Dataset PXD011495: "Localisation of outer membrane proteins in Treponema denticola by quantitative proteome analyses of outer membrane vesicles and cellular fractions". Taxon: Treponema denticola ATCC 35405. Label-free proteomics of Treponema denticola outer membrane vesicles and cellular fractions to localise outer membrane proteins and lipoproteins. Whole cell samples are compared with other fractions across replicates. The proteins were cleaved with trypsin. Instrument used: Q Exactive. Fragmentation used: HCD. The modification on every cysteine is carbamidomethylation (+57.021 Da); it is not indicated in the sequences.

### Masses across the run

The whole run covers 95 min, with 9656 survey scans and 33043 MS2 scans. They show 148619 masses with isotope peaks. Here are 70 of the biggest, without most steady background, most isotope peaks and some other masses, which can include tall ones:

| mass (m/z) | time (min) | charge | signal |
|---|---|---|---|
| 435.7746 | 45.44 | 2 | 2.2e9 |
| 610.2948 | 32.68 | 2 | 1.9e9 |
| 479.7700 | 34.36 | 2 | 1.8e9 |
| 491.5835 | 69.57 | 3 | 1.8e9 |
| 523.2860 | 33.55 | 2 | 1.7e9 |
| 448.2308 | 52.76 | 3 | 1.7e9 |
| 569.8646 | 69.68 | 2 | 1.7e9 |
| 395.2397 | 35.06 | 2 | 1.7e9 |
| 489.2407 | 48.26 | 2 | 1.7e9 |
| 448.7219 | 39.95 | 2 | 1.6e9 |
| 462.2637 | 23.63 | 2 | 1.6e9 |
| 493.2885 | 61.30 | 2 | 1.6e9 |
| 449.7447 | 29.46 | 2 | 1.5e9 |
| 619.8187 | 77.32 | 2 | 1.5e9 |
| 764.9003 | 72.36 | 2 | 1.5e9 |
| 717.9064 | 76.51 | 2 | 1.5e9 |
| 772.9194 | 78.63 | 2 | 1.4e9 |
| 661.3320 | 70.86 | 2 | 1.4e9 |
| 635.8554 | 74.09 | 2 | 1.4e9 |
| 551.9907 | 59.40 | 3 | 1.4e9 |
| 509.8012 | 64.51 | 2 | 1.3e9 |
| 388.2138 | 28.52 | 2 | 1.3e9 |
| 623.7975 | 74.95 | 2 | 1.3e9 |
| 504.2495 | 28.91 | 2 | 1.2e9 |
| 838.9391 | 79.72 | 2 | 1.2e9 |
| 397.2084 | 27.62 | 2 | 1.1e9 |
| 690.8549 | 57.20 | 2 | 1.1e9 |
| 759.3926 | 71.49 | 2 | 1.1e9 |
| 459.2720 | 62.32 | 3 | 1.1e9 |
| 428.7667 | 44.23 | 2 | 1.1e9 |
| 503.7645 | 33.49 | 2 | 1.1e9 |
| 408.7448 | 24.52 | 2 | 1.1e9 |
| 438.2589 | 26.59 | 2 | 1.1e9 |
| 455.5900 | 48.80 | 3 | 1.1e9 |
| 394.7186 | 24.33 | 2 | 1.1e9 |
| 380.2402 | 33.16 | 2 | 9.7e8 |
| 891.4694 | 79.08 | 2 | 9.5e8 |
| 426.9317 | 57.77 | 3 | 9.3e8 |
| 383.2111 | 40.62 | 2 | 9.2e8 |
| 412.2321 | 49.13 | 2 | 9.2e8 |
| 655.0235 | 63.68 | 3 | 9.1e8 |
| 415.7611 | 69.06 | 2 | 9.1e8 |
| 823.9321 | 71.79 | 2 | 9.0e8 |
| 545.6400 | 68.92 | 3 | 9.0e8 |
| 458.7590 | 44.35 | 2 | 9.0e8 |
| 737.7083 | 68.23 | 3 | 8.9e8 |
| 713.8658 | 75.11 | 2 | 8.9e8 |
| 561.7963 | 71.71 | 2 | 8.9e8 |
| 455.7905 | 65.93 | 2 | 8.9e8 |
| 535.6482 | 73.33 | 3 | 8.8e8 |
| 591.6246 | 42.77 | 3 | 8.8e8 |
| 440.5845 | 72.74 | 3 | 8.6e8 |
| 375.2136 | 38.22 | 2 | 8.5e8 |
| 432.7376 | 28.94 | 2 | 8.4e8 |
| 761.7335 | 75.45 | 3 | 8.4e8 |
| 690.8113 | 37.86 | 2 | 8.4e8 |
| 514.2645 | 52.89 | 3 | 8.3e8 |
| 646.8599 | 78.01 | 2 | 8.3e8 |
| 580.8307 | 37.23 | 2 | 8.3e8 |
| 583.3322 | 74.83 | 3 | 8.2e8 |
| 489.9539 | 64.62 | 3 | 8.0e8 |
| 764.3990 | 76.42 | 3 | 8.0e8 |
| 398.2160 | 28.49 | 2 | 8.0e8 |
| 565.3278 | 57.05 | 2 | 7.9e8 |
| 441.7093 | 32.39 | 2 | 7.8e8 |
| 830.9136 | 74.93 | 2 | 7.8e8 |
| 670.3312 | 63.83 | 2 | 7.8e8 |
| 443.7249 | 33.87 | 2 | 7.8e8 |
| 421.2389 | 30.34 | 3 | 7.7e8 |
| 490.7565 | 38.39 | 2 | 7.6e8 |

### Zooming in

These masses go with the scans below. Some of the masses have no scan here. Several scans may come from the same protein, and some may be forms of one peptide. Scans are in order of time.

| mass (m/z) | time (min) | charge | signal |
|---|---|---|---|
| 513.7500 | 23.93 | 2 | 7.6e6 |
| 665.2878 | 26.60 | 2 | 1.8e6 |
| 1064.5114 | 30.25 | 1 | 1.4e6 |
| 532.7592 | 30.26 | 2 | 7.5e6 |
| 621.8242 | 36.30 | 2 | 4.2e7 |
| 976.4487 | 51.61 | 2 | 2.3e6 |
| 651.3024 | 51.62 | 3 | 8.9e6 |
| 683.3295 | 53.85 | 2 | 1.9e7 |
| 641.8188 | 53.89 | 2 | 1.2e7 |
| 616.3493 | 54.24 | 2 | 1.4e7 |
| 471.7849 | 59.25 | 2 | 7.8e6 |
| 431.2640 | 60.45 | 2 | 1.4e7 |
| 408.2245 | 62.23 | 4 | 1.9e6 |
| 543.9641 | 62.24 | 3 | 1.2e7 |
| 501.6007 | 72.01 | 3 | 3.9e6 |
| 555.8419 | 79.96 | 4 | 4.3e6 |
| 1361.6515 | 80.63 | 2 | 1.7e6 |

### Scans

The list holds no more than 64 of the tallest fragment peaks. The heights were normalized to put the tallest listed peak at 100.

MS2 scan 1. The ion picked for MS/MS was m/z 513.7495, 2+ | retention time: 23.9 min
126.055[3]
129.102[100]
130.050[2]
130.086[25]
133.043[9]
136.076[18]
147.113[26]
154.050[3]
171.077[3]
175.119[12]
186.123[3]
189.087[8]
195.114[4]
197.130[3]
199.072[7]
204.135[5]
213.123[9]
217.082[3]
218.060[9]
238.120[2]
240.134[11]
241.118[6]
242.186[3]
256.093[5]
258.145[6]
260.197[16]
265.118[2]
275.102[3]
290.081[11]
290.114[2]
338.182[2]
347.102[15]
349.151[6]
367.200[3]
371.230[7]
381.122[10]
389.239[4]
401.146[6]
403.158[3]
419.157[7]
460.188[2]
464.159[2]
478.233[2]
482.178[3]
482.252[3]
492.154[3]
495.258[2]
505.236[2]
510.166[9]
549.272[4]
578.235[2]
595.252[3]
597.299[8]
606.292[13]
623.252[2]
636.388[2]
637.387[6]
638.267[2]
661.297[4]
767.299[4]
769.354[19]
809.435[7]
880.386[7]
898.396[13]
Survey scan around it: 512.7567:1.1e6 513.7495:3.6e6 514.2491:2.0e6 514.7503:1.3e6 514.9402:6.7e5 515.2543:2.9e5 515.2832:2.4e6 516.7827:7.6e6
Leading candidate: KEYGCELK, confident, 99%
From: UDP-N-acetylmuramyl-tripeptide synthetase (murE, Q73PH4)
Interpreted peaks: 147.113 y1 +K; 260.197 y2 +L; 389.239 y3 +E; 549.272 y4 +C; 606.292 y5 +G; 769.354 y6 +Y; 898.396 y7 +E; 258.145 b2 +KE; 478.233 b4 +YG; 638.267 b5 +C; 767.299 b6 +E; 880.386 b7 +L; 129.102 y1-H2O; 130.086 y1-NH3; 242.186 y2-H2O; 371.230 y3-H2O; 240.134 b2-H2O; 241.118 b2-NH3; 505.236 precursor-NH3^2+; 347.102 int(GCE); 381.122 int(YGC); 460.188 int(GCEL); 510.166 int(EYGC); 133.043 C(cam) immonium; 136.076 Y immonium

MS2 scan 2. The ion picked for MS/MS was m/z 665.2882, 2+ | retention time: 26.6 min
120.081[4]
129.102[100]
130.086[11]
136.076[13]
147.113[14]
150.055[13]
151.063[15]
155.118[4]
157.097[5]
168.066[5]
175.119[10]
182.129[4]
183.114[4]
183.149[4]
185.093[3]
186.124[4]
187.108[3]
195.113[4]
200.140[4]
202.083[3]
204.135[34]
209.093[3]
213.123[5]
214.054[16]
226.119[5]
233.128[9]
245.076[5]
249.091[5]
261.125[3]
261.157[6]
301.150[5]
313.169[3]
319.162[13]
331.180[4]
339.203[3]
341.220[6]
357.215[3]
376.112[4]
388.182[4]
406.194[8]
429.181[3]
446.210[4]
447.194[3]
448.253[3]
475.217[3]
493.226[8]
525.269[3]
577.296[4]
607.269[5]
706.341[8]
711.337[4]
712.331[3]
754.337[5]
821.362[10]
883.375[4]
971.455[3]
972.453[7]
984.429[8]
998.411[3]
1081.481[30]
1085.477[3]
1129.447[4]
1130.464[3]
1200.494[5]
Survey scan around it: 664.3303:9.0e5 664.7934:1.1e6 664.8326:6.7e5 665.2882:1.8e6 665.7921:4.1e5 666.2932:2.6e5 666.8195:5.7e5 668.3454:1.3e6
Leading candidate: TM(ox)PYDEETTAR, confident, 99%
From: UDP-N-acetylmuramyl-tripeptide synthetase (murE, Q73PH4)
Interpreted peaks: 175.119 y1 +R; 448.253 y4 +TTA; 577.296 y5 +E; 706.341 y6 +E; 821.362 y7 +D; 984.429 y8 +Y; 1081.481 y9 +P; 249.091 b2 +TM(ox); 185.093 b2-CH4SO; 136.076 Y immonium

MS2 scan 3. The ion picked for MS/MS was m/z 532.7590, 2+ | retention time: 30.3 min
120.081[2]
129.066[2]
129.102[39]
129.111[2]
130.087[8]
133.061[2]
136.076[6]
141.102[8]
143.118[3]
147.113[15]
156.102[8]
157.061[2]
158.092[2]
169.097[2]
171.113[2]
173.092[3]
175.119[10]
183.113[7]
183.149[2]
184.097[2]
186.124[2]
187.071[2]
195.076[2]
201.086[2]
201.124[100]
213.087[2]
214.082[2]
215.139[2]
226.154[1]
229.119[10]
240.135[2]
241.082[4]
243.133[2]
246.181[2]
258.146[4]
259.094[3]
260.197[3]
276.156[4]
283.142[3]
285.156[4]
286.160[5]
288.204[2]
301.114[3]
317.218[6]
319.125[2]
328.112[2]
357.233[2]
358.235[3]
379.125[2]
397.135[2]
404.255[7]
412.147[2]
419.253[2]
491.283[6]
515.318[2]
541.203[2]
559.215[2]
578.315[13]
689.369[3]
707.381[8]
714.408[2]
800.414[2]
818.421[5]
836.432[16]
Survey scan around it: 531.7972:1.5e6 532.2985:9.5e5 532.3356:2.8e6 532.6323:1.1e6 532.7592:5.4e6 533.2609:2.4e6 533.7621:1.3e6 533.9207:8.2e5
Leading candidate: DIEESSSGIK, confident, 98%
From: UDP-N-acetylmuramyl-tripeptide synthetase (murE, Q73PH4)
Interpreted peaks: 147.113 y1 +K; 260.197 y2 +I; 317.218 y3 +G; 404.255 y4 +S; 491.283 y5 +S; 578.315 y6 +S; 229.119 b2 +DI; 129.102 y1-H2O; 130.087 y1-NH3; 201.124 a2; 143.118 int(GI-CO); 171.113 int(GI); 215.139 int(IE-CO); 240.135 int(SGI-H2O); 241.082 int(EE-H2O); 243.133 int(IE); 258.146 int(SGI); 259.094 int(EE); 319.125 int(SSSG)

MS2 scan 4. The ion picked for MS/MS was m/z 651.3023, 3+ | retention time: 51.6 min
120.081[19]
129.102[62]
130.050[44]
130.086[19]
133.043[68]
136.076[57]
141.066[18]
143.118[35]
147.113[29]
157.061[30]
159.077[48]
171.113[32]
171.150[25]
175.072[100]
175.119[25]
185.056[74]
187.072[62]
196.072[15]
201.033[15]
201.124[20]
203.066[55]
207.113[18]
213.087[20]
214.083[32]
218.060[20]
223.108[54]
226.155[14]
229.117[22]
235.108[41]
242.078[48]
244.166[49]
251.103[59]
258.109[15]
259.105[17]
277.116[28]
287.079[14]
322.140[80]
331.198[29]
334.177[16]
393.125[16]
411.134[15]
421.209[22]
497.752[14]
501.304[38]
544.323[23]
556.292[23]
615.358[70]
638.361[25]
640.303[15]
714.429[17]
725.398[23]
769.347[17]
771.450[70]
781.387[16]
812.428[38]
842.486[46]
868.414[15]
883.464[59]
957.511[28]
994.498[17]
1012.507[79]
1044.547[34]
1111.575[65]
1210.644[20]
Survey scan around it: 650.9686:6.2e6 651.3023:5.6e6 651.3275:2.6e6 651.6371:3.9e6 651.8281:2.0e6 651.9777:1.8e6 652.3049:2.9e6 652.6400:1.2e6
Leading candidate: DSGCSYAVVEASSHGLSPK at M+1, confident, 99%
From: UDP-N-acetylmuramyl-tripeptide synthetase (murE, Q73PH4)
Interpreted peaks: 147.113 y1 +K; 244.166 y2 +P; 331.198 y3 +S; 501.304 y5 +GL; 638.361 y6 +H; 725.398 y7 +S; 812.428 y8 +S; 883.464 y9 +A; 1012.507 y10 +E; 1111.575 y11 +V; 556.292 y11^2+; 1210.644 y12 +V; 203.066 b2 +DS; 129.102 y1-H2O; 130.086 y1-NH3; 226.155 y2-H2O; 994.498 y10-H2O; 497.752 y10-H2O^2+; 185.056 b2-H2O; 242.078 b3-H2O; 175.072 a2; 322.140 int(SYA); 334.177 int(YAV); 393.125 int(CSY-H2O); 411.134 int(CSY); 421.209 int(SYAV); 133.043 C(cam) immonium; 136.076 Y immonium

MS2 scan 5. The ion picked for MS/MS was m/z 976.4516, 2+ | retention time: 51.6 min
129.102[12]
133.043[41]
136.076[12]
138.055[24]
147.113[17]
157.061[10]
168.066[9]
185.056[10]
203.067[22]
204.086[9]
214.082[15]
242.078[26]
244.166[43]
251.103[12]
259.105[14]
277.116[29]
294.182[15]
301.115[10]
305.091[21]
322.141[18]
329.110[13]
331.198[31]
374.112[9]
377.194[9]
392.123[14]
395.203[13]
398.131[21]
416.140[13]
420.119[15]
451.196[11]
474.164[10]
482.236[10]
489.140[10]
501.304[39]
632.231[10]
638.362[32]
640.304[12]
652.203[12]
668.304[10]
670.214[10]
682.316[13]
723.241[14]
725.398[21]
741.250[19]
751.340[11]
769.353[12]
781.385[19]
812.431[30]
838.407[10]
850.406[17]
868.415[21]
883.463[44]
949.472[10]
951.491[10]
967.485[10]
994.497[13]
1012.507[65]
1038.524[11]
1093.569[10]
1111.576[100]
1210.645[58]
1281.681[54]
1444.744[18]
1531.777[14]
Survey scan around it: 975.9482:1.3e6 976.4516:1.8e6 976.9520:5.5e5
Leading candidate: DSGCSYAVVEASSHGLSPK at M+1, confident, 99%
From: UDP-N-acetylmuramyl-tripeptide synthetase (murE, Q73PH4)
Interpreted peaks: 147.113 y1 +K; 244.166 y2 +P; 331.198 y3 +S; 501.304 y5 +GL; 638.362 y6 +H; 725.398 y7 +S; 812.431 y8 +S; 883.463 y9 +A; 1012.507 y10 +E; 1111.576 y11 +V; 1210.645 y12 +V; 1281.681 y13 +A; 1444.744 y14 +Y; 1531.777 y15 +S; 203.067 b2 +DS; 420.119 b4 +GC; 670.214 b6 +SY; 741.250 b7 +A; 129.102 y1-H2O; 994.497 y10-H2O; 1093.569 y11-H2O; 185.056 b2-H2O; 242.078 b3-H2O; 489.140 b5-H2O; 652.203 b6-H2O; 723.241 b7-H2O; 392.123 a4; 251.103 int(SY); 305.091 int(SGC); 322.141 int(SYA); 395.203 int(SHGL); 133.043 C(cam) immonium; 136.076 Y immonium

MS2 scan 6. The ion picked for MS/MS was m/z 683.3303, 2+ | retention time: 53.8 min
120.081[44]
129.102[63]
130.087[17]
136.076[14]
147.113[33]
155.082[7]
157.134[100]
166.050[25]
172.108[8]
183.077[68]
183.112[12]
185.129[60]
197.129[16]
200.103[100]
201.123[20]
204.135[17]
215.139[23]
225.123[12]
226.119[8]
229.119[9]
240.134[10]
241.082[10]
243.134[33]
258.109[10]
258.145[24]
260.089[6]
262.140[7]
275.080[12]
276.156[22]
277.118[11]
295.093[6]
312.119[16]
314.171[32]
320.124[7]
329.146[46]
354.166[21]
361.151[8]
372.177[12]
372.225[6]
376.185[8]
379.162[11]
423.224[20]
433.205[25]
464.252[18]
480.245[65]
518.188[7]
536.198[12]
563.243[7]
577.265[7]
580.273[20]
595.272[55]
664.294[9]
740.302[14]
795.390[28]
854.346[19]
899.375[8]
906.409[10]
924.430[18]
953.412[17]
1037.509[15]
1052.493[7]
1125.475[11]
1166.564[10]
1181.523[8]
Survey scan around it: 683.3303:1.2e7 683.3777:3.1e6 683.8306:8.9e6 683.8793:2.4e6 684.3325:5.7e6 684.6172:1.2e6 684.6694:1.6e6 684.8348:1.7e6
Leading candidate: AIEVVNCFGNDK, confident, 99%
From: UDP-N-acetylmuramyl-tripeptide synthetase (murE, Q73PH4)
Interpreted peaks: 147.113 y1 +K; 262.140 y2 +D; 376.185 y3 +N; 433.205 y4 +G; 580.273 y5 +F; 740.302 y6 +C; 854.346 y7 +N; 953.412 y8 +V; 1052.493 y9 +V; 1181.523 y10 +E; 185.129 b2 +AI; 314.171 b3 +E; 129.102 y1-H2O; 130.087 y1-NH3; 563.243 y5-NH3; 157.134 a2; 120.081 F immonium

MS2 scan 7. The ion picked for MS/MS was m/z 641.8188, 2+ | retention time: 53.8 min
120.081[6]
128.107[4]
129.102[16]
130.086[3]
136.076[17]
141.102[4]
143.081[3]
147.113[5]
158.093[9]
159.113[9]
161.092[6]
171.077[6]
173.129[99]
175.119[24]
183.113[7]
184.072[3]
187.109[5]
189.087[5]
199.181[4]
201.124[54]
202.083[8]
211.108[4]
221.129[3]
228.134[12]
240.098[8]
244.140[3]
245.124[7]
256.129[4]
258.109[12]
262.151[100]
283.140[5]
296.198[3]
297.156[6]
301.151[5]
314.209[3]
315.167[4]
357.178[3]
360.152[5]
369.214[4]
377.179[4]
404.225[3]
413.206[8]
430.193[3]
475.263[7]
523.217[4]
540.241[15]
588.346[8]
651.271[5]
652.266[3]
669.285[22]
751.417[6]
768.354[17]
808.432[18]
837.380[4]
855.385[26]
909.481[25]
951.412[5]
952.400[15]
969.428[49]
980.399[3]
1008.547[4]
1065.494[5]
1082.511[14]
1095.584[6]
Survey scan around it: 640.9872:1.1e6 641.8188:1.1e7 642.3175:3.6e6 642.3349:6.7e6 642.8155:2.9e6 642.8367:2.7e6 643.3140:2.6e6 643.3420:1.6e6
Leading candidate: SLINSVEYDSR, confident, 99%
From: UDP-N-acetylmuramyl-tripeptide synthetase (murE, Q73PH4)
Interpreted peaks: 175.119 y1 +R; 262.151 y2 +S; 377.179 y3 +D; 540.241 y4 +Y; 669.285 y5 +E; 768.354 y6 +V; 855.385 y7 +S; 969.428 y8 +N; 1082.511 y9 +I; 201.124 b2 +SL; 314.209 b3 +I; 158.093 y1-NH3; 244.140 y2-H2O; 245.124 y2-NH3; 360.152 y3-NH3; 523.217 y4-NH3; 651.271 y5-H2O; 837.380 y7-H2O; 951.412 y8-H2O; 952.400 y8-NH3; 1065.494 y9-NH3; 183.113 b2-H2O; 296.198 b3-H2O; 173.129 a2; 159.113 int(SV-CO); 184.072 int(NS-H2O); 187.109 int(SV); 202.083 int(NS); 228.134 int(IN); 283.140 int(NSV-H2O); 297.156 int(INS-H2O); 301.151 int(NSV); 315.167 int(INS); 430.193 int(NSVE); 136.076 Y immonium
Likely co-fragmented peptide: TSSVTGYLASAAR, charge 2, m/z 642.33; its peaks: 189.087 b2; 404.225 y4; 475.263 y5; 588.346 y6; 808.432 y8; 909.481 y9; 1008.547 y10; 1095.584 y11

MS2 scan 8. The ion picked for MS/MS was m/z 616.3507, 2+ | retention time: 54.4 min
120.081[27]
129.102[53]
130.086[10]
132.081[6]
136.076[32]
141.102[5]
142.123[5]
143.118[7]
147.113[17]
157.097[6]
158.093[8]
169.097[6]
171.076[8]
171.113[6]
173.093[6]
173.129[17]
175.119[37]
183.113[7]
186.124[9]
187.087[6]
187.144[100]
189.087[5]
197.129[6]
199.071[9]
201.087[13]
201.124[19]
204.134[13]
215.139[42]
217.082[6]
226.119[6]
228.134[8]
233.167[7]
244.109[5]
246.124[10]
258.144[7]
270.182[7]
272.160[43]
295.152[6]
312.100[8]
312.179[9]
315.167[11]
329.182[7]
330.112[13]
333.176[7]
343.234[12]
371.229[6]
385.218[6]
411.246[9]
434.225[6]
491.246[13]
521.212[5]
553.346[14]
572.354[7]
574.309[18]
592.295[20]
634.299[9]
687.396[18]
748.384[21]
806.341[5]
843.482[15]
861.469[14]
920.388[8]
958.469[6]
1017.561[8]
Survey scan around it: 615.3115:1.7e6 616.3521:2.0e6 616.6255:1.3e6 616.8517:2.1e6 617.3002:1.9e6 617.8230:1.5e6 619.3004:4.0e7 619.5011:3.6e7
Leading candidate: TLGVIGVTGTEGK, confident, 99%
From: UDP-N-acetylmuramyl-tripeptide synthetase (murE, Q73PH4)
Interpreted peaks: 147.113 y1 +K; 204.134 y2 +G; 333.176 y3 +E; 434.225 y4 +T; 491.246 y5 +G; 592.295 y6 +T; 748.384 y8 +GV; 861.469 y9 +I; 1017.561 y11 +GV; 215.139 b2 +TL; 272.160 b3 +G; 371.229 b4 +V; 129.102 y1-H2O; 130.086 y1-NH3; 186.124 y2-H2O; 315.167 y3-H2O; 197.129 b2-H2O; 187.144 a2; 343.234 a4; 258.144 int(GVT); 270.182 int(LGV)
Likely co-fragmented peptide: ESMAEVNEDGVIYVHR, charge 3, m/z 616.63; its peaks: 175.119 y1; 217.082 b2; 312.179 y2; 411.246 y3; 574.309 y4; 687.396 y5; 843.482 y7

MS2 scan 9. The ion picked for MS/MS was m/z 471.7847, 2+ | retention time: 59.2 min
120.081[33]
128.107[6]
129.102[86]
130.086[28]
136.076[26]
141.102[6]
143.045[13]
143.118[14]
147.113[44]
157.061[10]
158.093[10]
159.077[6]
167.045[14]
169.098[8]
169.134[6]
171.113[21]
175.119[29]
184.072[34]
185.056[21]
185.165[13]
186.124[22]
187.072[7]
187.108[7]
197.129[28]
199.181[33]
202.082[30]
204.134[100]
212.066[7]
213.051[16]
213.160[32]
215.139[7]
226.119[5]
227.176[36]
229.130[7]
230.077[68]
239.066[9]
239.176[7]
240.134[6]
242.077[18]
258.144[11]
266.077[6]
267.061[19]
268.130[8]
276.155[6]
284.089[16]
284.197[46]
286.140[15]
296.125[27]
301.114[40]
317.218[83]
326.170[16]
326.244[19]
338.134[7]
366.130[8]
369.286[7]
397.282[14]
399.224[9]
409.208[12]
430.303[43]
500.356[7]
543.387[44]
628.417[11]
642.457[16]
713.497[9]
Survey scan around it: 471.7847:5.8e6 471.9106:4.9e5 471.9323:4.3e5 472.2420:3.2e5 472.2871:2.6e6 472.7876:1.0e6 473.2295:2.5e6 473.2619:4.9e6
Leading candidate: NDAVLLLGK, confident, 99%
From: UDP-N-acetylmuramyl-tripeptide synthetase (murE, Q73PH4)
Interpreted peaks: 147.113 y1 +K; 204.134 y2 +G; 317.218 y3 +L; 430.303 y4 +L; 543.387 y5 +L; 642.457 y6 +V; 713.497 y7 +A; 230.077 b2 +ND; 301.114 b3 +A; 129.102 y1-H2O; 130.086 y1-NH3; 186.124 y2-H2O; 187.108 y2-NH3; 212.066 b2-H2O; 213.051 b2-NH3; 284.089 b3-NH3; 202.082 a2; 143.118 int(AV-CO); 159.077 int(DA-CO); 171.113 int(AV); 185.165 int(VL-CO); 187.072 int(DA); 199.181 int(LL-CO); 213.160 int(VL); 227.176 int(LL); 284.197 int(AVL); 286.140 int(DAV); 326.244 int(VLL); 397.282 int(AVLL); 399.224 int(DAVL)

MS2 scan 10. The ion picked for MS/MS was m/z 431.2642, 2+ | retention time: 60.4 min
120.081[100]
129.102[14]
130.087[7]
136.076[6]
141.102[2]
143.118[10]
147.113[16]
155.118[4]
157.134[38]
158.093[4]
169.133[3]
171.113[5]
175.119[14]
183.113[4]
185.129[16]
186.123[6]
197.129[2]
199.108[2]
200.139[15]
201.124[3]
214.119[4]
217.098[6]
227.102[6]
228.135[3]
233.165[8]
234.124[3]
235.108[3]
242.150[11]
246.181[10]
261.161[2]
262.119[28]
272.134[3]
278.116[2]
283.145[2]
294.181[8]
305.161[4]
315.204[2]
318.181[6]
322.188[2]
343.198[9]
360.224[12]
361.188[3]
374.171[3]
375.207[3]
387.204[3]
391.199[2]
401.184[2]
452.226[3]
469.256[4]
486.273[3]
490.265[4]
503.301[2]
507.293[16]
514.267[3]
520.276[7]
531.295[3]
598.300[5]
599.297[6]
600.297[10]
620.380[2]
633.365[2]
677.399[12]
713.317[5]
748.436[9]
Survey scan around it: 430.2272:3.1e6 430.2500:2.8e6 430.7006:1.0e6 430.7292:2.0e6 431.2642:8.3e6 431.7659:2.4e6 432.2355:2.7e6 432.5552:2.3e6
Leading candidate: LAGIFNVK, confident, 99%
From: UDP-N-acetylmuramyl-tripeptide synthetase (murE, Q73PH4)
Interpreted peaks: 147.113 y1 +K; 246.181 y2 +V; 360.224 y3 +N; 507.293 y4 +F; 620.380 y5 +I; 677.399 y6 +G; 748.436 y7 +A; 185.129 b2 +LA; 242.150 b3 +G; 129.102 y1-H2O; 130.087 y1-NH3; 343.198 y3-NH3; 490.265 y4-NH3; 157.134 a2; 143.118 int(GI-CO); 171.113 int(GI); 186.123 int(NV-CO); 214.119 int(NV); 233.165 int(IF-CO); 234.124 int(FN-CO); 261.161 int(IF); 262.119 int(FN); 318.181 int(GIF); 361.188 int(FNV); 120.081 F immonium

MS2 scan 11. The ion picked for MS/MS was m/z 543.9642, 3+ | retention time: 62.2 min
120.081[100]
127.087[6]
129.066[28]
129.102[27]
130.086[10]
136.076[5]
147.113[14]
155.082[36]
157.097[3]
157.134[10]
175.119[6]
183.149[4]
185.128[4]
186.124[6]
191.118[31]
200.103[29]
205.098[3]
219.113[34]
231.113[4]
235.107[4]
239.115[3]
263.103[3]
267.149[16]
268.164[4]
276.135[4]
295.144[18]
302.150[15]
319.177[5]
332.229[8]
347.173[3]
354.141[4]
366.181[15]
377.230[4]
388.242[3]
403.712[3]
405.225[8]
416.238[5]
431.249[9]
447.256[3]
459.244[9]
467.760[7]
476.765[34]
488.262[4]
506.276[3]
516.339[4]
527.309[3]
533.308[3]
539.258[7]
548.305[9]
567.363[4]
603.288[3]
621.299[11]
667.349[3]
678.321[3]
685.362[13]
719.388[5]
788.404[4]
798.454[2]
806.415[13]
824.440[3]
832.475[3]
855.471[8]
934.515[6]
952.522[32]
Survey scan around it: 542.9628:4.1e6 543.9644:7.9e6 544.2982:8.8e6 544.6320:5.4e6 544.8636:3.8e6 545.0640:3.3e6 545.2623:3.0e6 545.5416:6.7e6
Leading candidate: GAAFFALPGIHTDGKK, confident, 99%
From: UDP-N-acetylmuramyl-tripeptide synthetase (murE, Q73PH4)
Interpreted peaks: 147.113 y1 +K; 332.229 y3 +GK; 447.256 y4 +D; 548.305 y5 +T; 685.362 y6 +H; 798.454 y7 +I; 855.471 y8 +G; 952.522 y9 +P; 476.765 y9^2+; 533.308 y10^2+ +L; 129.066 b2 +GA; 200.103 b3 +A; 347.173 b4 +F; 129.102 y1-H2O; 130.086 y1-NH3; 667.349 y6-H2O; 934.515 y9-H2O; 467.760 y9-H2O^2+; 319.177 a4; 127.087 int(PG-CO); 155.082 int(PG); 157.134 int(AL-CO); 185.128 int(AL); 186.124 int(GK); 191.118 int(AF-CO); 219.113 int(AF); 239.115 int(HT); 267.149 int(FF-CO); 268.164 int(LPG); 295.144 int(FF); 354.141 int(HTD); 366.181 int(AFF); 405.225 int(PGIH); 506.276 int(PGIHT); 621.299 int(PGIHTD); 120.081 F immonium

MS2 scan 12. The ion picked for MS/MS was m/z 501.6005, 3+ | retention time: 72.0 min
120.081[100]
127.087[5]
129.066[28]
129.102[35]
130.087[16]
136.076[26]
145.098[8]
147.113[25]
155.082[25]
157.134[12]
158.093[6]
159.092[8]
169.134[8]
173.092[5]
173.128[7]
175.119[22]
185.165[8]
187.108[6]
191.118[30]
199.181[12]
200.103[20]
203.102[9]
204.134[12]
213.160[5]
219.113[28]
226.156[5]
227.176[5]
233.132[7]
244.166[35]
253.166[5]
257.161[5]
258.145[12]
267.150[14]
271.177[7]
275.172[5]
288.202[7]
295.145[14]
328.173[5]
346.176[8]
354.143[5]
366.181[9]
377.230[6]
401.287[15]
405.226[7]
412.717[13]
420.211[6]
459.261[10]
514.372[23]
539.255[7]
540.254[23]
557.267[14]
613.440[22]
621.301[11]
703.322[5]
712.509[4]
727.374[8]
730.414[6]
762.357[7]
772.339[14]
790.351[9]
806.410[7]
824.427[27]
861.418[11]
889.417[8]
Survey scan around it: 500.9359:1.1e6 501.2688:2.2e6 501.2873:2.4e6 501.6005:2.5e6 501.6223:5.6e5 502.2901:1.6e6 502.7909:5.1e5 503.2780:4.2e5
Leading candidate: GAAFFALPGIHTDGK at M+1, confident, 99%
From: UDP-N-acetylmuramyl-tripeptide synthetase (murE, Q73PH4)
Interpreted peaks: 147.113 y1 +K; 204.134 y2 +G; 420.211 y4 +TD; 557.267 y5 +H; 727.374 y7 +GI; 824.427 y8 +P; 412.717 y8^2+; 129.066 b2 +GA; 200.103 b3 +A; 129.102 y1-H2O; 130.087 y1-NH3; 187.108 y2-NH3; 539.255 y5-H2O; 806.410 y8-H2O; 354.143 int(HTD); 366.181 int(AFF); 405.226 int(PGIH); 621.301 int(PGIHTD); 120.081 F immonium; 540.254 y5-H2O isotope

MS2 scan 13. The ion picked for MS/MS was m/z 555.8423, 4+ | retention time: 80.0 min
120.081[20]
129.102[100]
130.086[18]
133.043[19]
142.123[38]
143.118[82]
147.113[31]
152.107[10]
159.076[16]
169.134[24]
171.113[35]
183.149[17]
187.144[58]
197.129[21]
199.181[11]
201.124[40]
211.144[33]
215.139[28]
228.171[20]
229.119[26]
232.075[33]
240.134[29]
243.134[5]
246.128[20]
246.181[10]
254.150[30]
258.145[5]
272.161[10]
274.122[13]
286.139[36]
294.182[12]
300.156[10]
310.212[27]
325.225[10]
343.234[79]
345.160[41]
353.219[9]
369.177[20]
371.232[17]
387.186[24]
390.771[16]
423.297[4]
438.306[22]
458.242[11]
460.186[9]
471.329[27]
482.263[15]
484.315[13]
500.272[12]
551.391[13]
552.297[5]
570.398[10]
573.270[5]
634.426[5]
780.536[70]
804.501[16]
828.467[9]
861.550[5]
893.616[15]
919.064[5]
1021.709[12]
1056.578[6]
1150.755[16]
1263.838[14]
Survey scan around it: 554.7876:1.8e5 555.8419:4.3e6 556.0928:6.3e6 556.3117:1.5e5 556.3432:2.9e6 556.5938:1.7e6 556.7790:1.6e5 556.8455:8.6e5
Leading candidate: ITGLDIACIIEKLPLVKPVK, confident, 99%
From: UDP-N-acetylmuramyl-tripeptide synthetase (murE, Q73PH4)
Interpreted peaks: 147.113 y1 +K; 246.181 y2 +V; 343.234 y3 +P; 471.329 y4 +K; 570.398 y5 +V; 780.536 y7 +PL; 390.771 y7^2+; 893.616 y8 +L; 1021.709 y9 +K; 1150.755 y10 +E; 1263.838 y11 +I; 804.501 y14^2+ +ACI; 215.139 b2 +IT; 272.161 b3 +G; 500.272 b5 +LD; 129.102 y1-H2O; 130.086 y1-NH3; 228.171 y2-H2O; 325.225 y3-H2O; 197.129 b2-H2O; 254.150 b3-H2O; 482.263 b5-H2O; 187.144 a2; 286.139 int(GLD); 300.156 int(DIA); 310.212 int(PLV); 345.160 int(IAC); 353.219 int(IEK-H2O); 371.232 int(IEK); 387.186 int(TGLD); 423.297 int(LPLV); 438.306 int(PLVK); 458.242 int(IACI); 460.186 int(DIAC); 484.315 int(IIEK); 634.426 int(PLVKPV); 133.043 C(cam) immonium

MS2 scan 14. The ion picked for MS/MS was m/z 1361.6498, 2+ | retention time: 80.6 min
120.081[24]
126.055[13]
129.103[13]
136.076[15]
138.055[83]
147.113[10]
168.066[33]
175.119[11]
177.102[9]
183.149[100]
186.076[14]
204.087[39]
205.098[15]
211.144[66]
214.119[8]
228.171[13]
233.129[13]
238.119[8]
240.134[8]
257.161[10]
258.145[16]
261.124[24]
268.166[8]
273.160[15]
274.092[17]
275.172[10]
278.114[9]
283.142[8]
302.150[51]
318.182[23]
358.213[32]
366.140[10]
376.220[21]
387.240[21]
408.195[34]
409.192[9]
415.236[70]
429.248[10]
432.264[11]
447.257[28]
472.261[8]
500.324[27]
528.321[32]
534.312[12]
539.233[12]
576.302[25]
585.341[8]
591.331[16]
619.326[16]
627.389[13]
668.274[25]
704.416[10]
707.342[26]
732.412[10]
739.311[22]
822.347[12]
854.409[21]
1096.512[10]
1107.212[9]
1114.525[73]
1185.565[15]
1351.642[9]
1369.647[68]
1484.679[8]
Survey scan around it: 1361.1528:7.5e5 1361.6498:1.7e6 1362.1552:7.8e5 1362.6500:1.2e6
Leading candidate: GFPIFGIVNYEDPSAPYFMEATQK at M+1, probable, 90% or GFPIFGIVN(deam)YEDPSAPYFMEATQK, unlikely, 5%
Deamidation and a 13C precursor both add about 1 Da.
From: UDP-N-acetylmuramyl-tripeptide synthetase (murE, Q73PH4)
Interpreted peaks (best match): 147.113 y1 +K; 275.172 y2 +Q; 376.220 y3 +T; 447.257 y4 +A; 576.302 y5 +E; 707.342 y6 +M; 854.409 y7 +F; 1114.525 y9 +PY; 1185.565 y10 +A; 1369.647 y12 +PS; 1484.679 y13 +D; 205.098 b2 +GF; 302.150 b3 +P; 415.236 b4 +I; 619.326 b6 +FG; 732.412 b7 +I; 129.103 y1-H2O; 257.161 y2-H2O; 258.145 y2-NH3; 358.213 y3-H2O; 429.248 y4-H2O; 1096.512 y9-H2O; 1351.642 y12-H2O; 177.102 a2; 387.240 a4; 591.331 a6; 704.416 a7; 183.149 int(PI-CO); 211.144 int(PI); 214.119 int(VN); 233.129 int(PY-CO); 261.124 int(PY); 278.114 int(NY); 318.182 int(IFG); 408.195 int(PYF); 528.321 int(PIFGI); 539.233 int(PYFM); 627.389 int(PIFGIV); 668.274 int(PYFME); 739.311 int(PYFMEA); 120.081 F immonium; 136.076 Y immonium

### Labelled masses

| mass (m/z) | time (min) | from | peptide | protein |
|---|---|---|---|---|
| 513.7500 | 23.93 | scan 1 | KEYGCELK | murE |
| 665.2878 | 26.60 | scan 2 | TM(ox)PYDEETTAR | murE |
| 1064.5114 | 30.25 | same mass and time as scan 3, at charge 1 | DIEESSSGIK | murE |
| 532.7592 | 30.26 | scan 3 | DIEESSSGIK | murE |
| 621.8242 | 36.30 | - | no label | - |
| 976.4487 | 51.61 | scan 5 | DSGCSYAVVEASSHGLSPK at M+1 | murE |
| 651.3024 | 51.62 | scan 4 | DSGCSYAVVEASSHGLSPK at M+1 | murE |
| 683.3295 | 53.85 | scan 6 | AIEVVNCFGNDK | murE |
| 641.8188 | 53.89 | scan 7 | SLINSVEYDSR | murE |
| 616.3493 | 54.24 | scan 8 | TLGVIGVTGTEGK | murE |
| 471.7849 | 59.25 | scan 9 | NDAVLLLGK | murE |
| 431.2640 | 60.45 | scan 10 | LAGIFNVK | murE |
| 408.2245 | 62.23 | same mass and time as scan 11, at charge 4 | GAAFFALPGIHTDGKK | murE |
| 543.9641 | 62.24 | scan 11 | GAAFFALPGIHTDGKK | murE |
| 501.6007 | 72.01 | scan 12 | GAAFFALPGIHTDGK at M+1 | murE |
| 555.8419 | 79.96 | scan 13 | ITGLDIACIIEKLPLVKPVK | murE |
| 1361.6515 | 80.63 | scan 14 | GFPIFGIVNYEDPSAPYFMEATQK at M+1 | murE |

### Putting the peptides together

- Scans 1, 2, 3, 4, 5, 6, 7, 8, 9, 10, 11, 12, 13 and 14: 13 peptides of UDP-N-acetylmuramyl-tripeptide synthetase (murE, Q73PH4). These scans cover residues 13-35, 51-66, 119-131, 187-205, 254-277, 302-311, 321-336, 348-367, 491-499 and 511-521 of its 532 residues.